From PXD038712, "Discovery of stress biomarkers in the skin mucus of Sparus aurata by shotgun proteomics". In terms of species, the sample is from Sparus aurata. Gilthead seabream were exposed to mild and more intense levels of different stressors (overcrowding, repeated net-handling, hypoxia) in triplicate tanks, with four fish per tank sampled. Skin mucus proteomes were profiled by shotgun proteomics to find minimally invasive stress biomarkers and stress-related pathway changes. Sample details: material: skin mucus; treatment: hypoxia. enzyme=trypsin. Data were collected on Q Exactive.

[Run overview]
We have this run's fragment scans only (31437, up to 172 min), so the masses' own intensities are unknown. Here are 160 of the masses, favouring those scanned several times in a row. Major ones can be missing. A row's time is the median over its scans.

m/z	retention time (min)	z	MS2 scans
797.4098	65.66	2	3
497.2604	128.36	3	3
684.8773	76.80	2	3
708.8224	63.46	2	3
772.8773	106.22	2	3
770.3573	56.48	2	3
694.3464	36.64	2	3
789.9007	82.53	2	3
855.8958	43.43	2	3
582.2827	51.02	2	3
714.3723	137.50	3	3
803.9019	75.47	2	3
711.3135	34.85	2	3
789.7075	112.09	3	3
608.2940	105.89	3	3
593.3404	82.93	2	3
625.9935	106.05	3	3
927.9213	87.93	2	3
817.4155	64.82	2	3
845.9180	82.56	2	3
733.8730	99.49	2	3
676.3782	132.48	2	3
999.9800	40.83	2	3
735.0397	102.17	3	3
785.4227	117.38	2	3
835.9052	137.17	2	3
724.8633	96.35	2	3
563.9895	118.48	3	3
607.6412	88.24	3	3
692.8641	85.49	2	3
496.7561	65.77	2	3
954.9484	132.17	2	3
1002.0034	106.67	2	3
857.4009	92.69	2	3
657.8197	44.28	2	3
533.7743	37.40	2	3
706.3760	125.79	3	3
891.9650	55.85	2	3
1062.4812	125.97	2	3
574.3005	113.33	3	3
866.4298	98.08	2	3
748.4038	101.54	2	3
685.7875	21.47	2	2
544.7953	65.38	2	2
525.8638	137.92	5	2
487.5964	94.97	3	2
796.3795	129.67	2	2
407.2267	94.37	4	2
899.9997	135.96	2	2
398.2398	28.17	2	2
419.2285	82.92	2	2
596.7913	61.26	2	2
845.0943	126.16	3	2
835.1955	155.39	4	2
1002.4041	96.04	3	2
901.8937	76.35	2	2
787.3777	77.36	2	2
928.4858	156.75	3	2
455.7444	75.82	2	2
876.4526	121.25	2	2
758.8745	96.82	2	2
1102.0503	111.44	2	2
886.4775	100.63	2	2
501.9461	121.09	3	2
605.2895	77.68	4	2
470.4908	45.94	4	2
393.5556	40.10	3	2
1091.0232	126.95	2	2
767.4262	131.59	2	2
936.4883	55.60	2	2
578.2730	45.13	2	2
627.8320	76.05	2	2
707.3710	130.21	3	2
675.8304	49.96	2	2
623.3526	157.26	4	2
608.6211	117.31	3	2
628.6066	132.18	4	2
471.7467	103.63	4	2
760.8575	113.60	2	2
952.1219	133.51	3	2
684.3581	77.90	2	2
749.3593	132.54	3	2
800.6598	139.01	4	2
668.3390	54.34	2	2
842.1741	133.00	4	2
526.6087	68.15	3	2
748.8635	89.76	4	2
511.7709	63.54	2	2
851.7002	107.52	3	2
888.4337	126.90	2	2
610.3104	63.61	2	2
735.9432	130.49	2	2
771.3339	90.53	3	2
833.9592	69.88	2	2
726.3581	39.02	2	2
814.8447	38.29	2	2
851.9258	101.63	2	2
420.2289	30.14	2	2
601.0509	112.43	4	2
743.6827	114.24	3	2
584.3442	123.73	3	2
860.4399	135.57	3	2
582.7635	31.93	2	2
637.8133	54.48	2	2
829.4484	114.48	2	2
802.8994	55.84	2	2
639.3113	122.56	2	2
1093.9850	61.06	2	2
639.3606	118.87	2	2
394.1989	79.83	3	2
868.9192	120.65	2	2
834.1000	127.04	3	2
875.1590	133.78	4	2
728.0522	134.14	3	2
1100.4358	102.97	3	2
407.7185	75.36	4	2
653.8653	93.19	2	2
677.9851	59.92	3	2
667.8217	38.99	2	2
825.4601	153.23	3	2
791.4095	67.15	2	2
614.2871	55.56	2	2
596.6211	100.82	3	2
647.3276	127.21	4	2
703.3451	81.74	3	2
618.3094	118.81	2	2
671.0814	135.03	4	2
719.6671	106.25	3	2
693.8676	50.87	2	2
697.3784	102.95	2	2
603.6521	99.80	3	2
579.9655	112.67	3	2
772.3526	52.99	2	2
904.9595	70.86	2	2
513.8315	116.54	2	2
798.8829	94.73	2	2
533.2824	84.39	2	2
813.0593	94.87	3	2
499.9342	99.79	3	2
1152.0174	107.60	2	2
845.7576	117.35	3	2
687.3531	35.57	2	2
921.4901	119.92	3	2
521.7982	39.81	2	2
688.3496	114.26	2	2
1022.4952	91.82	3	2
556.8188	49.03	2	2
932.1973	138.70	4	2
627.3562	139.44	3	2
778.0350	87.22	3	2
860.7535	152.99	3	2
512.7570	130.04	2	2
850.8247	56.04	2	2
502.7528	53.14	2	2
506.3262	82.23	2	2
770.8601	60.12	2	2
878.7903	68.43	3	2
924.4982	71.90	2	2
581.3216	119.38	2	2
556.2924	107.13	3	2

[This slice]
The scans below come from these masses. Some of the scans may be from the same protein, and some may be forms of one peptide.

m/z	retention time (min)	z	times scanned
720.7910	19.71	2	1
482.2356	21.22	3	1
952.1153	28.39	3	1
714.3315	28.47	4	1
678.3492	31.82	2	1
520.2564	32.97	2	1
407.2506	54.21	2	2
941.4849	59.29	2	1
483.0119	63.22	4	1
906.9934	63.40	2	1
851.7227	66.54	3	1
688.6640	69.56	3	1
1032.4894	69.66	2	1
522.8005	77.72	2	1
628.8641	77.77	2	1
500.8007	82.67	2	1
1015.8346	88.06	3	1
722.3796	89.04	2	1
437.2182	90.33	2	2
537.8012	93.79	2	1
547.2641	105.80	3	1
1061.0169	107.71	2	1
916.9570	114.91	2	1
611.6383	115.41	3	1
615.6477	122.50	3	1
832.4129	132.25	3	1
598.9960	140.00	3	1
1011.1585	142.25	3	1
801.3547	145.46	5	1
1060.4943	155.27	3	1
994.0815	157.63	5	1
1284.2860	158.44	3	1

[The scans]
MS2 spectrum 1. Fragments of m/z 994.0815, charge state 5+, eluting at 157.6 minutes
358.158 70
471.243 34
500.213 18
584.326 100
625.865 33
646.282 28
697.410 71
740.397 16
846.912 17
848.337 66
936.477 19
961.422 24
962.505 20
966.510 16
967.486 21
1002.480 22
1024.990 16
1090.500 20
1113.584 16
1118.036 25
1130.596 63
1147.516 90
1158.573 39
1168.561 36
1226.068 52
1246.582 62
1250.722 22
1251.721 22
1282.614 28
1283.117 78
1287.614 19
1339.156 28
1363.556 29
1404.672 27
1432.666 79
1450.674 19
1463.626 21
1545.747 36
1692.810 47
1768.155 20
Peaks accounted for: none made
Assignment: no confident match

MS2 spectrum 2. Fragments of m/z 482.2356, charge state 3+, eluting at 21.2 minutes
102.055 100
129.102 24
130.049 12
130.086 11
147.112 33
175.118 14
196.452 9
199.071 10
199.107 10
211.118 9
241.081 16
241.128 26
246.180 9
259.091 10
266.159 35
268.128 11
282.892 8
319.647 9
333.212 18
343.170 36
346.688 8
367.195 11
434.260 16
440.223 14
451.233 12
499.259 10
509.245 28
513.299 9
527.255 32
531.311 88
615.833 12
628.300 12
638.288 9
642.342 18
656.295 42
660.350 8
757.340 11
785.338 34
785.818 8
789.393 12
Peaks accounted for: 102.06 is imm. E; 129.10 is y(1)-H2O; 130.09 is y(1)-NH3; 147.11 is y(1); 199.11 is internal PT; 211.12 is b(2)-NH3; 241.08 is internal EE-H2O; 246.18 is y(2); 259.09 is internal EE; 266.16 is y(5)^2; 319.65 is b(6)-H2O^2; 333.21 is y(3); 343.17 is b(3); 434.26 is y(4); 440.22 is b(4); 499.26 is a(5); 509.25 is b(5)-H2O; 513.30 is y(5)-H2O; 527.26 is b(5); 531.31 is y(5); 628.30 is a(6); 638.29 is b(6)-H2O; 642.34 is y(6)-H2O; 656.30 is b(6); 660.35 is y(6); 757.34 is a(7); 785.34 is b(7); 789.39 is y(7)
Assignment: ARDPSEEEPTSVK
Reliability: very high

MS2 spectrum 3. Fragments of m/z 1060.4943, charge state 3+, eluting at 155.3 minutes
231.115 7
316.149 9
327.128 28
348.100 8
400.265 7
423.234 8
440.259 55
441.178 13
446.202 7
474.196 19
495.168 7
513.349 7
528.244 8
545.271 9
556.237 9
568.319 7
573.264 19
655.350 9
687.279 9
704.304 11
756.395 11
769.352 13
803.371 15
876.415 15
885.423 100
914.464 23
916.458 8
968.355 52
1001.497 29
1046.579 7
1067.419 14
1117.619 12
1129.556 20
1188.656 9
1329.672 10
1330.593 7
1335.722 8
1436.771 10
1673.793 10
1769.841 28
Peaks accounted for: 231.12 is internal VM; 316.15 is internal DSL; 327.13 is internal PDN; 348.10 is b(3); 423.23 is y(4)-NH3; 440.26 is y(4); 441.18 is internal PPMD; 474.20 is internal FPDN; 495.17 is b(4); 568.32 is y(5); 573.26 is internal PDNFV; 655.35 is y(6); 704.30 is internal PDNFVM; 756.40 is y(7); 876.42 is y(17)-H2O^2; 885.42 is y(17)^2; 914.46 is y(9); 968.36 is b(8); 1001.50 is y(10); 1067.42 is b(9); 1129.56 is y(11); 1329.67 is y(13); 1769.84 is y(17)
Assignment: C[Pyro-carbamidomethyl]GFFPDNFVMVIPPMDSLQSGTTSQPPAR
Reliability: low

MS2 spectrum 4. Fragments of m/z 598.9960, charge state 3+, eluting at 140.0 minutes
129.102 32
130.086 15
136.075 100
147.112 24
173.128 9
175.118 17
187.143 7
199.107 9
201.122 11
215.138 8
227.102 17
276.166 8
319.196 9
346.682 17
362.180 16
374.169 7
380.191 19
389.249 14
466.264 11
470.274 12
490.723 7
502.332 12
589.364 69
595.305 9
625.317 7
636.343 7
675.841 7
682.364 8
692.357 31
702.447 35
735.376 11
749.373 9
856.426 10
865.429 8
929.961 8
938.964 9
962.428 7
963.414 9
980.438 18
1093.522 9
Peaks accounted for: 175.12 is y(1); 276.17 is y(2); 362.18 is b(3)-NH3; 389.25 is y(3); 490.72 is b(9)^2; 502.33 is y(4); 589.36 is y(5); 636.34 is b(6); 702.45 is y(6); 962.43 is b(9)-H2O; 963.41 is b(9)-NH3; 980.44 is b(9); 1093.52 is b(10)
Assignment: QLHSAVNDDLLSILTR
Reliability: very high

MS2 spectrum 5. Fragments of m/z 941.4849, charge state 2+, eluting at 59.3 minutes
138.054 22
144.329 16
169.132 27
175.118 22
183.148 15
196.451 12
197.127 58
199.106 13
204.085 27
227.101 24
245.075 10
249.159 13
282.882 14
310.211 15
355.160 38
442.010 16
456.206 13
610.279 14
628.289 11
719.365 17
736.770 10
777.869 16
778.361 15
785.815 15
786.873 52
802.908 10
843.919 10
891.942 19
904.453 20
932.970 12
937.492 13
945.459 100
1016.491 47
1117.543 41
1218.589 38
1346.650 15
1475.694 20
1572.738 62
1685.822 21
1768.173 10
Peaks accounted for: 169.13 is a(2); 175.12 is y(1); 197.13 is b(2); 199.11 is internal PE-CO; 227.10 is internal PE; 310.21 is b(3); 355.16 is internal PEQ; 456.21 is internal PEQT; 628.29 is internal PEQTTA; 719.37 is y(6); 777.87 is y(14)-H2O^2; 778.36 is y(14)-NH3^2; 786.87 is y(14)^2; 891.94 is y(16)^2; 932.97 is p-NH3^2; 937.49 is b(9); 945.46 is y(8); 1016.49 is y(9); 1117.54 is y(10); 1218.59 is y(11); 1346.65 is y(12); 1475.69 is y(13); 1572.74 is y(14); 1685.82 is y(15)
Assignment: VPLPEQTTAPESVQTER
Reliability: very high

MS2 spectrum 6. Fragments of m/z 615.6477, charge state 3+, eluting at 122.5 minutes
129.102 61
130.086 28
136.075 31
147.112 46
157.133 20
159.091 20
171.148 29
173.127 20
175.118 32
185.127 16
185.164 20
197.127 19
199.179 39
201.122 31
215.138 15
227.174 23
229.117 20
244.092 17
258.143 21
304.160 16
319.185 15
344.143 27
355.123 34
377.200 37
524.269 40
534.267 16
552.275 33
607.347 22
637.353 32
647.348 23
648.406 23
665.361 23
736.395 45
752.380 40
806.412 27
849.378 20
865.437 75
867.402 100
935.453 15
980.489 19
Peaks accounted for: 129.10 is y(1)-H2O; 130.09 is y(1)-NH3; 147.11 is y(1); 157.13 is internal IA-CO; 171.15 is a(2); 173.13 is internal SI-CO; 185.13 is internal IA; 201.12 is internal SI; 229.12 is internal VE; 258.14 is y(2)-H2O; 344.14 is internal IDD; 377.20 is y(3); 524.27 is y(4); 534.27 is b(5)-H2O; 552.28 is b(5); 637.35 is y(5); 647.35 is b(6)-H2O; 665.36 is b(6); 736.40 is b(7); 752.38 is y(6); 865.44 is b(8); 867.40 is y(7); 980.49 is y(8)
Assignment: VVEHSIAEIDDLFTEK
Reliability: very high

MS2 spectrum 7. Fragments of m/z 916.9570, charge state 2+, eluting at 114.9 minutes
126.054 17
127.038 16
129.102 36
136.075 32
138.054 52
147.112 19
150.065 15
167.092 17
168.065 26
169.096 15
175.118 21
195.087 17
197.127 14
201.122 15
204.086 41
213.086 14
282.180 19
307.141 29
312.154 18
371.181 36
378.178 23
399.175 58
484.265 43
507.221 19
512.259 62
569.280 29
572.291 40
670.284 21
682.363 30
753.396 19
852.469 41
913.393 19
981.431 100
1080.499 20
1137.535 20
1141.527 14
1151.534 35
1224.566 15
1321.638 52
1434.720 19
Peaks accounted for: 129.10 is y(1)-H2O; 136.08 is imm. Y; 147.11 is y(1); 167.09 is internal GH-CO; 195.09 is internal GH; 197.13 is internal VP; 213.09 is internal PD; 307.14 is y(2); 312.15 is internal VPD; 371.18 is a(4); 378.18 is y(3); 399.18 is b(4); 484.27 is a(5); 507.22 is y(4); 512.26 is b(5); 569.28 is b(6); 670.28 is y(5); 682.36 is b(7); 753.40 is b(8); 852.47 is b(9); 981.43 is y(8); 1080.50 is y(9); 1151.53 is y(10); 1321.64 is y(12); 1434.72 is y(13)
Assignment: GFGHIGIAVPDVYEAC[Carbamidomethyl]K
Reliability: very high

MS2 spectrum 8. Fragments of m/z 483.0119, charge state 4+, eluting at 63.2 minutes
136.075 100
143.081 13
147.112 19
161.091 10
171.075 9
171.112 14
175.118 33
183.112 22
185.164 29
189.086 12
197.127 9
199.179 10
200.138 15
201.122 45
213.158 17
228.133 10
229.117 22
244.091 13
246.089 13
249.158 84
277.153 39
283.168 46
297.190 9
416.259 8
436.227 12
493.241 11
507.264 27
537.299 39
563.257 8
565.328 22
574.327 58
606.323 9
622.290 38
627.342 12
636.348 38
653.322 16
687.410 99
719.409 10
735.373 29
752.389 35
Peaks accounted for: 161.09 is a(2); 171.08 is b(2)-H2O; 175.12 is y(1); 189.09 is b(2); 283.17 is y(4)^2; 297.19 is internal PAK; 537.30 is y(9)^2; 565.33 is y(4); 627.34 is y(11)-H2O^2; 636.35 is y(11)^2
Assignment: STENLLPTPAKPDHRPR
Reliability: high

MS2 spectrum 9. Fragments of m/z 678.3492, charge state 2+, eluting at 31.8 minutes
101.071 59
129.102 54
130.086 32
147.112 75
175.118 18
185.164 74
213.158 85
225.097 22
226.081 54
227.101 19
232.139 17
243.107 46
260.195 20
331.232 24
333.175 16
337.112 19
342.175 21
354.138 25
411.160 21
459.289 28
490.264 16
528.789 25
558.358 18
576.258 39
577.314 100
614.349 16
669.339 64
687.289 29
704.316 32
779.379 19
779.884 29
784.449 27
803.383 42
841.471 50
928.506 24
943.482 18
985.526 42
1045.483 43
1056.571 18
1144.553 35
Peaks accounted for: 101.07 is a(1); 129.10 is y(1)-H2O; 130.09 is y(1)-NH3; 147.11 is y(1); 225.10 is b(2)-H2O; 226.08 is b(2)-NH3; 227.10 is internal PE; 243.11 is b(2); 260.20 is y(2); 331.23 is y(3); 354.14 is b(3)-NH3; 411.16 is b(4)-NH3; 459.29 is y(4); 558.36 is y(5); 669.34 is p-H2O^2; 784.45 is y(7); 841.47 is y(8); 928.51 is y(9); 985.53 is y(10)
Assignment: QNQGSGPEVQALK
Reliability: very high

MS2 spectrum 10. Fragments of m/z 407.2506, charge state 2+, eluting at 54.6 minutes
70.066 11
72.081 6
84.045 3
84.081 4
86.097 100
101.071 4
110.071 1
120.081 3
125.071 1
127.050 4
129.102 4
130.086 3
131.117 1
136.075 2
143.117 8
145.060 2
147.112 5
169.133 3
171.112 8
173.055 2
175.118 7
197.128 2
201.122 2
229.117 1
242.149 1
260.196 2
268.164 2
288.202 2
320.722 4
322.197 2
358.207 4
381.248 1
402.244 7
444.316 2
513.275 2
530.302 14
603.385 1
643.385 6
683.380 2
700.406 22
Peaks accounted for: 84.05 is imm. Q-NH3; 86.10 is imm. L/I; 101.07 is imm. Q; 143.12 is a(2); 171.11 is b(2); 175.12 is y(1); 242.15 is internal LQ; 288.20 is y(2); 322.20 is y(5)^2; 402.24 is y(3); 513.28 is y(4)-NH3; 530.30 is y(4); 643.39 is y(5); 683.38 is y(6)-NH3; 700.41 is y(6)
Assignment: LGLQNLR
Reliability: very high

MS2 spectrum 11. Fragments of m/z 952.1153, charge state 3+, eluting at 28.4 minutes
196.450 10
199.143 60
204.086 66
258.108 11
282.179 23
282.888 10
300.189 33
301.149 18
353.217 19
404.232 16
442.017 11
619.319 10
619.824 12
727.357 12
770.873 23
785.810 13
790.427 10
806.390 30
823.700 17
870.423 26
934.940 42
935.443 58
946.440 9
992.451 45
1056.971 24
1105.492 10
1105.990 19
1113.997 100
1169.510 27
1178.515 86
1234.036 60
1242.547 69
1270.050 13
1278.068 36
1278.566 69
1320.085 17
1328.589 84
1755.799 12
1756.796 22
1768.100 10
Peaks accounted for: 199.14 is b(2); 258.11 is internal QE; 282.18 is b(3)-H2O; 300.19 is b(3); 301.15 is internal TAQ; 353.22 is b(4)-H2O; 404.23 is y(7)^2; 619.32 is y(12)^2; 619.82 is y(12)^2 isotope; 727.36 is y(14)^2; 770.87 is y(15)^2; 790.43 is y(7)-NH3; 806.39 is y(16)^2; 870.42 is y(17)^2; 934.94 is y(18)^2; 935.44 is y(18)^2 isotope; 992.45 is y(19)^2; 1056.97 is y(20)^2; 1105.49 is y(21)-NH3^2; 1105.99 is y(21)-NH3^2 isotope; 1114.00 is y(21)^2; 1169.51 is y(22)-H2O^2; 1178.52 is y(22)^2; 1234.04 is y(23)-NH3^2; 1242.55 is y(23)^2; 1278.07 is y(24)^2; 1278.57 is y(24)^2 isotope; 1320.09 is y(25)-NH3^2; 1328.59 is y(25)^2
Assignment: VVTAQENEDEQASSESGGQTPGPQRPR
Reliability: very high

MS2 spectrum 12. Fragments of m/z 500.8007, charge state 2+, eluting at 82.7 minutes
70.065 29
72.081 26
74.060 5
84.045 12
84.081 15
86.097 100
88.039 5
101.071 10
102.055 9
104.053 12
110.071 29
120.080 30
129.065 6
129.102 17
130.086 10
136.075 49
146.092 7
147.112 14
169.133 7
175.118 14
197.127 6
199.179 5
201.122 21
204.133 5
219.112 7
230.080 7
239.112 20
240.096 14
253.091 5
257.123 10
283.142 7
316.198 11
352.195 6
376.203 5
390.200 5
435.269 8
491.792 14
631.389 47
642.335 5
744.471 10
Peaks accounted for: 70.07 is imm. P; 72.08 is imm. V; 84.05 is imm. Q-NH3; 86.10 is imm. L/I; 101.07 is a(1); 120.08 is imm. F; 169.13 is internal PV-CO; 175.12 is y(1); 197.13 is internal PV; 239.11 is b(2)-H2O; 240.10 is b(2)-NH3; 257.12 is b(2); 316.20 is y(5)^2; 352.20 is b(3)-H2O; 435.27 is y(3); 491.79 is p-H2O^2; 631.39 is y(5); 744.47 is y(6)
Assignment: QQIPVFIR
Reliability: very high

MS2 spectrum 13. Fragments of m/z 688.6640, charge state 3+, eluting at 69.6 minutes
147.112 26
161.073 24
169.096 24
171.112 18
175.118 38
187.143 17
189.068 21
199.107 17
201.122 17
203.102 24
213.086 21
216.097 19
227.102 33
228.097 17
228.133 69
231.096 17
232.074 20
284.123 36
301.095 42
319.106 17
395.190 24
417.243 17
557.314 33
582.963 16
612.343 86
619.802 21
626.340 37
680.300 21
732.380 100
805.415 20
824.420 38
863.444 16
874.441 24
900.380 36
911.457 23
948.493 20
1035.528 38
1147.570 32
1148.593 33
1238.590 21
Peaks accounted for: 175.12 is y(1); 232.07 is b(2); 301.10 is b(3)-H2O; 319.11 is b(3); 395.19 is internal PAPE; 612.34 is y(6); 619.80 is y(12)^2; 824.42 is y(8); 911.46 is y(9); 1238.59 is y(12)
Assignment: AC[Carbamidomethyl]SIPAPEPTESPDPSVGPR
Reliability: high

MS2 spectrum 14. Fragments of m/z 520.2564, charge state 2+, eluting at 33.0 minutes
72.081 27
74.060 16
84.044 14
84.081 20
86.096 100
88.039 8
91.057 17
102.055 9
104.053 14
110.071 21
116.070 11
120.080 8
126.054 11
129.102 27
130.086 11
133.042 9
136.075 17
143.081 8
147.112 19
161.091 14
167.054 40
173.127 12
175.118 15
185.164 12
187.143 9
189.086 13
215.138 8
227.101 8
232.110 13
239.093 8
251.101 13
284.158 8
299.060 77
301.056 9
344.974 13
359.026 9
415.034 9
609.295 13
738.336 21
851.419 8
Peaks accounted for: 74.06 is imm. T; 84.04 is imm. E-H2O; 86.10 is imm. L/I; 102.06 is imm. E; 136.08 is imm. Y; 161.09 is a(2); 175.12 is y(1); 189.09 is b(2); 284.16 is b(3)-H2O; 609.30 is y(5); 738.34 is y(6); 851.42 is y(7)
Assignment: STIEEAYAR
Reliability: very high

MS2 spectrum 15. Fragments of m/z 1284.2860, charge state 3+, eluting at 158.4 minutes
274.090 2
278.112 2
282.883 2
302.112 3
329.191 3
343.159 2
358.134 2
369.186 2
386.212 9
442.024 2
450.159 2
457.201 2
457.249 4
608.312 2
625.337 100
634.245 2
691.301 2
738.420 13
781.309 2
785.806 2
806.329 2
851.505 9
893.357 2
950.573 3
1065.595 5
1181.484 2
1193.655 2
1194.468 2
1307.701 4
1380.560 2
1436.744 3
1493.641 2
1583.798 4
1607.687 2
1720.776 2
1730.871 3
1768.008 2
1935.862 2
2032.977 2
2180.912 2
Peaks accounted for: 278.11 is b(2); 302.11 is internal WD; 329.19 is y(3); 343.16 is internal QDV; 358.13 is internal NQD; 369.19 is y(4)-NH3; 386.21 is y(4); 450.16 is b(4); 457.20 is internal NQDV; 457.25 is y(5); 608.31 is y(7)-NH3; 625.34 is y(7); 691.30 is b(6); 738.42 is y(8); 806.33 is b(7); 851.51 is y(9); 893.36 is b(8); 950.57 is y(10); 1065.60 is y(11); 1193.66 is y(12); 1194.47 is b(10); 1307.70 is y(13); 1380.56 is b(12); 1436.74 is y(14); 1493.64 is b(13); 1583.80 is y(15); 1607.69 is b(14); 1720.78 is b(15); 1730.87 is y(16)
Assignment: NYGDIQDSWDSVLNIVDWFFENQDVLIPAAGPGR
Reliability: very high

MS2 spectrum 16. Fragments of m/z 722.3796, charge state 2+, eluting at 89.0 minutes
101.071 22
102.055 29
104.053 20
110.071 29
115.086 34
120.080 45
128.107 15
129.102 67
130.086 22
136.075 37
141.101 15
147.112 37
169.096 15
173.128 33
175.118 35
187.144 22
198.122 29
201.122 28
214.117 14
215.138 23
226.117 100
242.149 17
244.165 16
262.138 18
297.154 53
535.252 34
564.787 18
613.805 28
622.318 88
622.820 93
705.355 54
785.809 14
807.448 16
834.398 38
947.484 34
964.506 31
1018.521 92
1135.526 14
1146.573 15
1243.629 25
Peaks accounted for: 101.07 is imm. Q; 102.06 is imm. E; 129.10 is y(1)-H2O; 130.09 is y(1)-NH3; 147.11 is y(1); 173.13 is a(2); 198.12 is internal PQ-CO; 201.12 is b(2); 226.12 is internal PQ; 262.14 is y(2); 297.15 is internal PQA; 535.25 is y(4); 564.79 is y(10)-H2O^2; 613.81 is y(11)-NH3^2; 622.32 is y(11)^2; 622.82 is y(11)^2 isotope; 705.36 is y(6); 834.40 is y(7); 947.48 is y(8); 1018.52 is y(9); 1146.57 is y(10); 1243.63 is y(11)
Assignment: VTPQALEGIC[Carbamidomethyl]LDK
Reliability: very high

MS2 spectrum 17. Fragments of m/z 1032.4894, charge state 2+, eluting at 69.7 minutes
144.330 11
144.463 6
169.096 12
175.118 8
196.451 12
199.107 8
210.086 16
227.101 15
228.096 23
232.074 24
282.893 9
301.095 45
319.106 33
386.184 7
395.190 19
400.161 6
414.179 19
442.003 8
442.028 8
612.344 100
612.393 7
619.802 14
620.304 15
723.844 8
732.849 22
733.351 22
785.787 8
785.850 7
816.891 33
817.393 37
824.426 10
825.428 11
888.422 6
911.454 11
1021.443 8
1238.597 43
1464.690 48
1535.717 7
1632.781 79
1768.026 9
The same neutral mass as scan 13, in a different charge state and at about the same time. The peaks in common include scan 13's b(2), b(3), y(1), y(6), y(8), y(9), y(12) and y(12)^2.
Peaks accounted for: 169.10 is internal PA; 175.12 is y(1); 199.11 is internal PT; 227.10 is internal PE; 232.07 is b(2); 301.10 is b(3)-H2O; 319.11 is b(3); 395.19 is internal PAPE; 414.18 is b(4)-H2O; 612.34 is y(6); 619.80 is y(12)^2; 620.30 is y(12)^2 isotope; 723.84 is y(14)-H2O^2; 732.85 is y(14)^2; 733.35 is y(14)^2 isotope; 816.89 is y(16)^2; 817.39 is y(16)^2 isotope; 824.43 is y(8); 911.45 is y(9); 1238.60 is y(12); 1464.69 is y(14); 1535.72 is y(15); 1632.78 is y(16)
Assignment: AC[Carbamidomethyl]SIPAPEPTESPDPSVGPR
Reliability: very high

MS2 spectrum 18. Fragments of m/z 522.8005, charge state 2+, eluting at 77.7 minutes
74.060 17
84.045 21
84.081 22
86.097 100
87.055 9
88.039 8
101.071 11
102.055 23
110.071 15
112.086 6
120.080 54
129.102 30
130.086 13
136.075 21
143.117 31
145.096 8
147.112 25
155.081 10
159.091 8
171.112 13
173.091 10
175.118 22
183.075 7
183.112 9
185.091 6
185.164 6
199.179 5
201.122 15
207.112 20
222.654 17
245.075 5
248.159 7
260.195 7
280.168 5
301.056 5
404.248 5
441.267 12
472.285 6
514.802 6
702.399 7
Peaks accounted for: 74.06 is imm. T; 84.05 is imm. E-H2O; 84.08 is imm. K-NH3; 86.10 is imm. L/I; 88.04 is imm. D; 102.06 is imm. E; 129.10 is y(1)-H2O; 130.09 is y(1)-NH3; 143.12 is a(2); 147.11 is y(1); 171.11 is b(2); 260.20 is y(2); 702.40 is y(6)
Assignment: GLTAEVDVLK
Reliability: high

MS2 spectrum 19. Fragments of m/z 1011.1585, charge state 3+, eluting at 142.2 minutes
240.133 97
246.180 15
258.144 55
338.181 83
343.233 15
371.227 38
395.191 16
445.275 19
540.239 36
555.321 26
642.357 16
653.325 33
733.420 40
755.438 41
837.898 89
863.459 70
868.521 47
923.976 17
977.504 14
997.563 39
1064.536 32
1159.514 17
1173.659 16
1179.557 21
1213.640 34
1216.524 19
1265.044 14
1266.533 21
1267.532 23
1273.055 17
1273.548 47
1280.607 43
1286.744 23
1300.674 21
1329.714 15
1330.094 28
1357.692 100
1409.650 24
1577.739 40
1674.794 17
Peaks accounted for: 338.18 is y(2); 395.19 is internal PPAE; 540.24 is y(4); 555.32 is b(5); 642.36 is b(6); 653.33 is y(5); 755.44 is b(7); 837.90 is y(15)^2; 863.46 is y(7); 868.52 is b(8); 977.50 is y(8); 997.56 is b(9); 1064.54 is y(9); 1179.56 is y(10); 1213.64 is b(11); 1280.61 is y(11); 1300.67 is b(12); 1357.69 is b(13); 1409.65 is y(12); 1577.74 is y(14); 1674.79 is y(15)
Assignment: RADLVSLLETDSGPPAETDSNPILSDYR
Reliability: high
Probable co-eluting peptide: GTVLINNAQELMDFSKGEEDMMEAQVK (3+, m/z 1009.81): 246.18 is y(2); 258.14 is b(3); 371.23 is b(4); 445.28 is y(4); 1266.53 is y(11)

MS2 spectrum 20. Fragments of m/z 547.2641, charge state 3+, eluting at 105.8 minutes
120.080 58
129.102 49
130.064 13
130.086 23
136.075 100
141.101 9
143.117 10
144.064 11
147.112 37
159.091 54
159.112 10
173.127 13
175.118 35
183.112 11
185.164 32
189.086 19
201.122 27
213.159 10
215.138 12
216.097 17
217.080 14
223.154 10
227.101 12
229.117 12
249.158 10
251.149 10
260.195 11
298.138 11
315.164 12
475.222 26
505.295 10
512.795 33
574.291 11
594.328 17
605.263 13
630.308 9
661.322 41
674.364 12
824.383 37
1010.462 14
Peaks accounted for: 136.08 is imm. Y; 159.09 is imm. W; 173.13 is internal TV-CO; 175.12 is y(1); 183.11 is internal TV-H2O; 189.09 is a(2); 201.12 is internal TV; 216.10 is internal TN; 217.08 is b(2); 298.14 is b(3)-H2O; 315.16 is internal VTN; 475.22 is y(4); 574.29 is y(5); 630.31 is b(6); 661.32 is y(6); 824.38 is y(7); 1010.46 is y(8)
Assignment: DTVTNVWYSVNGER
Reliability: very high

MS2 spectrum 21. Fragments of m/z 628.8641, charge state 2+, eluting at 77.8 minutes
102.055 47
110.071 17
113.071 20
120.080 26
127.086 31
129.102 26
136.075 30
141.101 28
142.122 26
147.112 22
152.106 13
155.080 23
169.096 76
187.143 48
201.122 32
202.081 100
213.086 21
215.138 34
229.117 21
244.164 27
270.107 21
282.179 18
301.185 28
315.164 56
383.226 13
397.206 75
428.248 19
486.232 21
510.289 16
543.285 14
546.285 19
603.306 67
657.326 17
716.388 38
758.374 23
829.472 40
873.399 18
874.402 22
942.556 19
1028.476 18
Peaks accounted for: 129.10 is y(1)-H2O; 147.11 is y(1); 202.08 is b(2); 315.16 is b(3); 428.25 is b(4); 546.29 is y(6); 603.31 is y(7); 716.39 is y(8); 829.47 is y(9); 942.56 is y(10)
Assignment: SNIILLGPTGSGK
Reliability: very high
Probable co-eluting peptide: LTPAIDIEGPDTNNQGPK (3+, m/z 627.32): 215.14 is b(2); 244.16 is y(2); 301.19 is y(3); 383.23 is b(4); 543.29 is y(5); 657.33 is y(6); 758.37 is y(7); 873.40 is y(8)

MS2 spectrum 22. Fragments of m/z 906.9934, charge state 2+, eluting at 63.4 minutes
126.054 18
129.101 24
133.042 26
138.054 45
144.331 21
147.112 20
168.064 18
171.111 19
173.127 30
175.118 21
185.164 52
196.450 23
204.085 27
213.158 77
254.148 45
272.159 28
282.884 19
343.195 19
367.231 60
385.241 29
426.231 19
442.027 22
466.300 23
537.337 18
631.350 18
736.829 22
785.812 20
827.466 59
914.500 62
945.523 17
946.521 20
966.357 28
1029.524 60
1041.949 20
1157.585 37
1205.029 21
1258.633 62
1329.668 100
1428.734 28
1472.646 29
Peaks accounted for: 171.11 is internal VA; 175.12 is y(1); 185.16 is a(2); 213.16 is b(2); 254.15 is internal VAT-H2O; 272.16 is internal VAT; 343.20 is internal ATVA; 367.23 is b(4)-H2O; 385.24 is b(4); 426.23 is internal PVQT; 466.30 is b(5)-H2O; 537.34 is b(6)-H2O; 631.35 is y(5); 827.47 is y(7); 914.50 is y(8); 1029.52 is y(9); 1157.59 is y(10); 1258.63 is y(11); 1329.67 is y(12); 1428.73 is y(13)
Assignment: LVATVATQDSPVQTQVR
Reliability: very high

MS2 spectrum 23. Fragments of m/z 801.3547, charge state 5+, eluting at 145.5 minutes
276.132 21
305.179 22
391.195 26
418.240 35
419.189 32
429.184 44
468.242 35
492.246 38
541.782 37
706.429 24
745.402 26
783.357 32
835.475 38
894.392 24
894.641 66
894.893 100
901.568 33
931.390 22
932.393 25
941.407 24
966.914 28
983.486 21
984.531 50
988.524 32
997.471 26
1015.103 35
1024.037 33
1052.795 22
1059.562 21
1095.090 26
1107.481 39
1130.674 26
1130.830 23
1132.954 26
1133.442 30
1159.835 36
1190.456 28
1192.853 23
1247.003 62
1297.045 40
Peaks accounted for: 305.18 is y(3); 419.19 is internal PSAY; 429.18 is b(4); 468.24 is y(4); 783.36 is y(6); 931.39 is y(17)^2; 966.91 is y(18)^2; 1015.10 is y(28)^3; 1052.80 is y(29)^3; 1130.83 is y(31)^3; 1132.95 is y(21)^2; 1159.84 is y(32)^3; 1190.46 is y(22)^2; 1247.00 is y(23)^2
Assignment: NGAWPSAYLSVQHVIDC[Carbamidomethyl]GDAGTC[Carbamidomethyl]HGGDHTGVWEYASK
Reliability: high

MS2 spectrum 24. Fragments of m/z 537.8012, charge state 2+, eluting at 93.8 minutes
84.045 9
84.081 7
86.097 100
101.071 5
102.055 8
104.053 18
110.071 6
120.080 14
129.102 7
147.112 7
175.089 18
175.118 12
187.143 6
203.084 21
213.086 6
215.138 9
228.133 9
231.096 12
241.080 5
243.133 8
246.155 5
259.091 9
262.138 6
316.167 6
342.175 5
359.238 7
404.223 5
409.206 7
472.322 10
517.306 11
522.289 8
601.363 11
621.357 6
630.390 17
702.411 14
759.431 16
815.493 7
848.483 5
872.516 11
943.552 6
Peaks accounted for: 84.05 is imm. E-H2O; 86.10 is imm. L/I; 101.07 is imm. Q; 102.06 is imm. E; 104.05 is imm. M; 175.09 is a(2); 175.12 is y(1); 203.08 is b(2); 215.14 is internal LE-CO; 243.13 is internal LE; 316.17 is b(3); 404.22 is y(3); 517.31 is y(4); 630.39 is y(5); 759.43 is y(6); 872.52 is y(7); 943.55 is y(8)
Assignment: MALELLQTR
Reliability: very high
Probable co-eluting peptide: LNNLVLFDK (2+, m/z 538.31): 147.11 is y(1); 228.13 is b(2); 262.14 is y(2); 342.18 is b(3); 409.21 is y(3); 522.29 is y(4); 621.36 is y(5); 848.48 is y(7)

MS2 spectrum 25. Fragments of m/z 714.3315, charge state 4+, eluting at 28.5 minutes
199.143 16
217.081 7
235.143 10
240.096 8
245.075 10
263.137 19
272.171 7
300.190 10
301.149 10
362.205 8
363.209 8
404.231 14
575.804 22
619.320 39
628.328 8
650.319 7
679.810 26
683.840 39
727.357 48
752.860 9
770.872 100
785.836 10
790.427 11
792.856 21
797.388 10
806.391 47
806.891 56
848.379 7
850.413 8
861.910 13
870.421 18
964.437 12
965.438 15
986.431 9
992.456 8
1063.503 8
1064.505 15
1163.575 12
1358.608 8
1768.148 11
Same neutral mass as scan 11, at another charge and at about the same time. Recurring here: scan 11's b(3), y(7)^2, y(12)^2, y(14)^2, y(15)^2, y(16)^2, y(17)^2 and y(19)^2.
Peaks accounted for: 199.14 is b(2); 217.08 is internal SE; 245.08 is internal ED; 272.17 is y(2); 300.19 is b(3); 301.15 is internal TAQ; 404.23 is y(7)^2; 575.80 is y(11)^2; 619.32 is y(12)^2; 628.33 is b(6); 683.84 is y(13)^2; 727.36 is y(14)^2; 770.87 is y(15)^2; 790.43 is y(7)-NH3; 797.39 is y(16)-H2O^2; 806.39 is y(16)^2; 806.89 is y(16)^2 isotope; 861.91 is y(17)-NH3^2; 870.42 is y(17)^2; 986.43 is b(9); 992.46 is y(19)^2
Assignment: VVTAQENEDEQASSESGGQTPGPQRPR
Reliability: high

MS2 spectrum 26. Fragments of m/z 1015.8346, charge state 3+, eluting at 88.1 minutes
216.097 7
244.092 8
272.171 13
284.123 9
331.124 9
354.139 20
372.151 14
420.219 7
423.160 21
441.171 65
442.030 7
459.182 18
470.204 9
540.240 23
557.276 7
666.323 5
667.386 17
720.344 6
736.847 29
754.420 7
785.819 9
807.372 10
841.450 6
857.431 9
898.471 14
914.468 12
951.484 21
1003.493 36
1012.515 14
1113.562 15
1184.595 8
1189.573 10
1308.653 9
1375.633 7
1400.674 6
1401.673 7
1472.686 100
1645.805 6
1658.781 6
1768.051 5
Peaks accounted for: 216.10 is b(2); 272.17 is y(2); 331.12 is b(3); 667.39 is y(6); 754.42 is y(7); 841.45 is y(8); 898.47 is y(9); 914.47 is b(9); 1012.52 is y(10); 1113.56 is y(11); 1184.60 is y(12); 1308.65 is y(26)^2; 1400.67 is y(14); 1401.67 is y(14) isotope; 1645.81 is b(16)
Assignment: SQDVSVAARPSPSSYLSEATNGSSPVAQPR
Reliability: high

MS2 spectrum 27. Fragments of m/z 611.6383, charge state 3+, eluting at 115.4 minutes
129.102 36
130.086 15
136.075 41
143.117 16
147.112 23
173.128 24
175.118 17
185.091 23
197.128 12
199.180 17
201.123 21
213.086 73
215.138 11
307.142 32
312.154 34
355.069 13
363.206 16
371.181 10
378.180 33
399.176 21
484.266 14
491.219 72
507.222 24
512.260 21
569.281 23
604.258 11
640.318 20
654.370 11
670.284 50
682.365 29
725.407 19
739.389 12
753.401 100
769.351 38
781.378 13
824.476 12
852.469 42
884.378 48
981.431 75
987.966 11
The same neutral mass as scan 7, at another charge and at about the same time. Shared peaks include scan 7's b(8), b(9), y(1), y(2), y(3), y(4), y(5) and y(8).
Peaks accounted for: 129.10 is y(1)-H2O; 130.09 is y(1)-NH3; 136.08 is imm. Y; 147.11 is y(1); 185.09 is internal PD-CO; 197.13 is internal VP; 213.09 is internal PD; 307.14 is y(2); 312.15 is internal VPD; 371.18 is a(4); 378.18 is y(3); 399.18 is b(4); 484.27 is a(5); 491.22 is y(8)^2; 507.22 is y(4); 512.26 is b(5); 569.28 is b(6); 604.26 is internal PDVYE; 654.37 is a(7); 670.28 is y(5); 682.37 is b(7); 725.41 is a(8); 753.40 is b(8); 769.35 is y(6); 824.48 is a(9); 852.47 is b(9); 884.38 is y(7); 981.43 is y(8)
Assignment: GFGHIGIAVPDVYEAC[Carbamidomethyl]K
Reliability: very high

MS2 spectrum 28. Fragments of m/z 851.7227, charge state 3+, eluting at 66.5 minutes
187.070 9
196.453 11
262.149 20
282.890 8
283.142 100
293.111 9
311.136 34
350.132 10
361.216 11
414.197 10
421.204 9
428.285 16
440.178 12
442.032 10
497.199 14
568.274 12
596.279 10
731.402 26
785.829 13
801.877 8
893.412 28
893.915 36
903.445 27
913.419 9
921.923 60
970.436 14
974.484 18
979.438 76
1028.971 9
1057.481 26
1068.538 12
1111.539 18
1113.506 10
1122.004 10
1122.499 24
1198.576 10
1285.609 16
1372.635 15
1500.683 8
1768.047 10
Peaks accounted for: 187.07 is internal EG; 262.15 is y(2); 283.14 is a(2); 293.11 is internal YE; 311.14 is b(2); 350.13 is internal YEG; 361.22 is y(3); 414.20 is internal PSTQ; 440.18 is b(3); 497.20 is b(4); 731.40 is y(6); 893.41 is y(17)^2; 893.92 is y(17)^2 isotope; 903.45 is y(8); 913.42 is y(18)-NH3^2; 921.92 is y(18)^2; 970.44 is y(19)-H2O^2; 974.48 is y(9); 979.44 is y(19)^2; 1028.97 is y(20)^2; 1057.48 is y(21)^2; 1111.54 is y(10); 1122.00 is y(22)^2; 1122.50 is y(22)^2 isotope; 1198.58 is y(11); 1285.61 is y(12); 1372.64 is y(13); 1500.68 is y(14)
Assignment: FYEGVN[Deamidated]GPSTQSSSHAGDQELVSR
Reliability: very high

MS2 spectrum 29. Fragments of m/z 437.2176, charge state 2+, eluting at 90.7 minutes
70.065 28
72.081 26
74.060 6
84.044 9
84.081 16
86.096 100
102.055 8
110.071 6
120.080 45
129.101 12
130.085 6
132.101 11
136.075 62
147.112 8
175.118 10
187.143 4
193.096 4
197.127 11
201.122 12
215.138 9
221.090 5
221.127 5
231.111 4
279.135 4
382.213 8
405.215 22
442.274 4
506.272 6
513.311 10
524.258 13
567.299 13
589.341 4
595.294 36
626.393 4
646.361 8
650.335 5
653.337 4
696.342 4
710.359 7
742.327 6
Peaks accounted for: 74.06 is imm. T; 84.04 is imm. E-H2O; 86.10 is imm. L/I; 102.06 is imm. E; 110.07 is imm. H; 132.10 is y(1); 215.14 is y(2)-CH4SO; 279.14 is y(2); 405.22 is p-CH4SO^2; 567.30 is a(5); 595.29 is b(5); 742.33 is b(6)
Assignment: RAHTEM[Oxidation]I
Reliability: moderate

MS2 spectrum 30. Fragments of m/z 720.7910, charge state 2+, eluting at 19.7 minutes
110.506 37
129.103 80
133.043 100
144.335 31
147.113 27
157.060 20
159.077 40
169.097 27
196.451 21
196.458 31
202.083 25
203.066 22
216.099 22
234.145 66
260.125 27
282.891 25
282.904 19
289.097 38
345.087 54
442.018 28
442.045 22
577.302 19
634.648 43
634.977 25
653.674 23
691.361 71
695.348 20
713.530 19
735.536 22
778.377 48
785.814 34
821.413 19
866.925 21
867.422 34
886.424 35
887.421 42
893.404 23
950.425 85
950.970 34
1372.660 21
Peaks accounted for: 129.10 is y(1)-H2O; 133.04 is imm. C(cam); 147.11 is y(1); 202.08 is internal SGG; 203.07 is b(2); 234.15 is y(2); 345.09 is b(3)-H2O; 577.30 is y(5); 778.38 is y(8); 886.42 is y(10)-CH4SO; 893.40 is y(9); 950.43 is y(10)
Assignment: DSC[Carbamidomethyl]QGDSGGPM[Oxidation]VSK
Reliability: very high

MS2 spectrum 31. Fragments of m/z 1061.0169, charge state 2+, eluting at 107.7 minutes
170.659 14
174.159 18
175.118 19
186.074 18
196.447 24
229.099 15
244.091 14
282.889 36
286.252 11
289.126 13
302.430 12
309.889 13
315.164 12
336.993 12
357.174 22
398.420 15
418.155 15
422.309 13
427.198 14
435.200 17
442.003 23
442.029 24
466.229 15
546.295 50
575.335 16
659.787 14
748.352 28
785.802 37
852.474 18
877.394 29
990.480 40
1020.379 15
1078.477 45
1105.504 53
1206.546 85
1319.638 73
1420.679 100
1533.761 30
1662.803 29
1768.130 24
Peaks accounted for: 175.12 is y(1); 244.09 is internal NE; 315.16 is internal LSN; 357.17 is internal NEL; 418.16 is internal SSNE; 546.30 is y(5); 748.35 is y(7); 877.39 is y(8); 990.48 is y(9); 1105.50 is y(10); 1206.55 is y(11); 1319.64 is y(12); 1420.68 is y(13); 1533.76 is y(14); 1662.80 is y(15)
Assignment: VASSNELTLTDIESDGLSNR
Reliability: very high

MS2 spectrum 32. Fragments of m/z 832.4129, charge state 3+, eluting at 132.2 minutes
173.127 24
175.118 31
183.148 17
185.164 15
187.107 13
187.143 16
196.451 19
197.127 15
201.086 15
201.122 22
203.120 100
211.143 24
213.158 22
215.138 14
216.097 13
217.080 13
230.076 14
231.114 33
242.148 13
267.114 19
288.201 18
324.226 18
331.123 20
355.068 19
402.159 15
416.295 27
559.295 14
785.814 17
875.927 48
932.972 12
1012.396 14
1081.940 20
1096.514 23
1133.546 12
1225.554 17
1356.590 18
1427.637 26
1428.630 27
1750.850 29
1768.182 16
Peaks accounted for: 203.12 is a(2); 230.08 is internal GGD; 231.11 is b(2); 324.23 is internal LPL; 331.12 is internal TND; 402.16 is internal ATND; 416.30 is y(3); 875.93 is y(15)^2; 1096.51 is y(9); 1225.55 is y(10); 1356.59 is y(11); 1427.64 is y(12); 1428.63 is y(12) isotope; 1750.85 is y(15)
Assignment: MVATNDLPLLAMEYC[Carbamidomethyl]QGGDLRK
Reliability: high

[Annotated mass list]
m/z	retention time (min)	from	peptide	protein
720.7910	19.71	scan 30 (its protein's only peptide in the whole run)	DSC[Carbamidomethyl]QGDSGGPM[Oxidation]VSK	Zgc:100868 (A0A671XR18) (rests on one peptide)
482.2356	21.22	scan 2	ARDPSEEEPTSVK	si:dkey-250d21.1
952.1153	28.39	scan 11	VVTAQENEDEQASSESGGQTPGPQRPR	WDR44
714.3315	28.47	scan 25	VVTAQENEDEQASSESGGQTPGPQRPR	WDR44
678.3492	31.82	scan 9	QNQGSGPEVQALK	HOOK3
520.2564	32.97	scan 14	STIEEAYAR	FCHO2
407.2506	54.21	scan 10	LGLQNLR	a variant or close relative of arf2a
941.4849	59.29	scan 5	VPLPEQTTAPESVQTER	Formin-like protein 13 (A0A671U026)
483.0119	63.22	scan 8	STENLLPTPAKPDHRPR	sh3d21
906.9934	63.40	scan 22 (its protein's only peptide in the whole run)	LVATVATQDSPVQTQVR	slc7a6os (rests on one peptide)
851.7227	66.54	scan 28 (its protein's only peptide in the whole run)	FYEGVN[Deamidated]GPSTQSSSHAGDQELVSR	eef1da (rests on one peptide)
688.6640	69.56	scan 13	AC[Carbamidomethyl]SIPAPEPTESPDPSVGPR	WDR44
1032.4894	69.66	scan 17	AC[Carbamidomethyl]SIPAPEPTESPDPSVGPR	WDR44
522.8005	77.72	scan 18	GLTAEVDVLK	Formin-like protein 13 (A0A671U026)
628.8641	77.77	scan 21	SNIILLGPTGSGK	CLPX
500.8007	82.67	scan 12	QQIPVFIR	si:dkey-250d21.1
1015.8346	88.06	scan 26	SQDVSVAARPSPSSYLSEATNGSSPVAQPR	VPS37B
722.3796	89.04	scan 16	VTPQALEGIC[Carbamidomethyl]LDK	si:dkey-250d21.1
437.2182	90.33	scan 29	RAHTEM[Oxidation]I (uncertain)	Formin-like protein 13 (A0A671U026), if the peptide is right
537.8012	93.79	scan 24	MALELLQTR	sh3d21
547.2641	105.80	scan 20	DTVTNVWYSVNGER	EIF3I
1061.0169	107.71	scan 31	VASSNELTLTDIESDGLSNR	MYO18A
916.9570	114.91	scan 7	GFGHIGIAVPDVYEAC[Carbamidomethyl]K	GLO1
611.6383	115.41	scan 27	GFGHIGIAVPDVYEAC[Carbamidomethyl]K	GLO1
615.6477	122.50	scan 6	VVEHSIAEIDDLFTEK	si:dkey-250d21.1
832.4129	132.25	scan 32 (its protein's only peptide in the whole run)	MVATNDLPLLAMEYC[Carbamidomethyl]QGGDLRK	IKBKB (rests on one peptide)
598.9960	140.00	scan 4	QLHSAVNDDLLSILTR	casp8
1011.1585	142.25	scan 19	RADLVSLLETDSGPPAETDSNPILSDYR	casp8
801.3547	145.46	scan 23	NGAWPSAYLSVQHVIDC[Carbamidomethyl]GDAGTC[Carbamidomethyl]HGGDHTGVWEYASK	CTSZ
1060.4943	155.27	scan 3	C[Pyro-carbamidomethyl]GFFPDNFVMVIPPMDSLQSGTTSQPPAR (only a guess)	sh3d21, if the peptide is right
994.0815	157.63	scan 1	no label	-
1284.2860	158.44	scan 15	NYGDIQDSWDSVLNIVDWFFENQDVLIPAAGPGR	NAGA

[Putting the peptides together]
- Scans 2, 6, 12 and 16: 4 peptides of Uncharacterized LOC115594137 (si:dkey-250d21.1, A0A671VPK0). These scans cover residues 105-117, 247-254, 1309-1321 and 2311-2326 of its 2448 residues.
- Scans 4 and 19: 2 peptides of Caspase-8 (casp8, A0A671TXT9). These scans cover residues 68-95 and 437-452 of its 484 residues.
- Scans 5 and 18: 2 peptides of Formin-like protein 13 (LOC115585609, A0A671U026). These scans cover residues 270-286 and 718-727 of its 818 residues. Scan 29 may belong here too.
- Scans 8 and 24: 2 peptides of SH3 domain containing 21 (sh3d21, A0A671XET6). These scans cover residues 398-414 and 453-461 of its 494 residues. Scan 3 may belong here too.
- Scans 11, 13, 17 and 25: 2 peptides of WD repeat-containing protein 44 (WDR44, A0A671YKR7). These scans cover residues 137-156 and 311-337 of its 907 residues.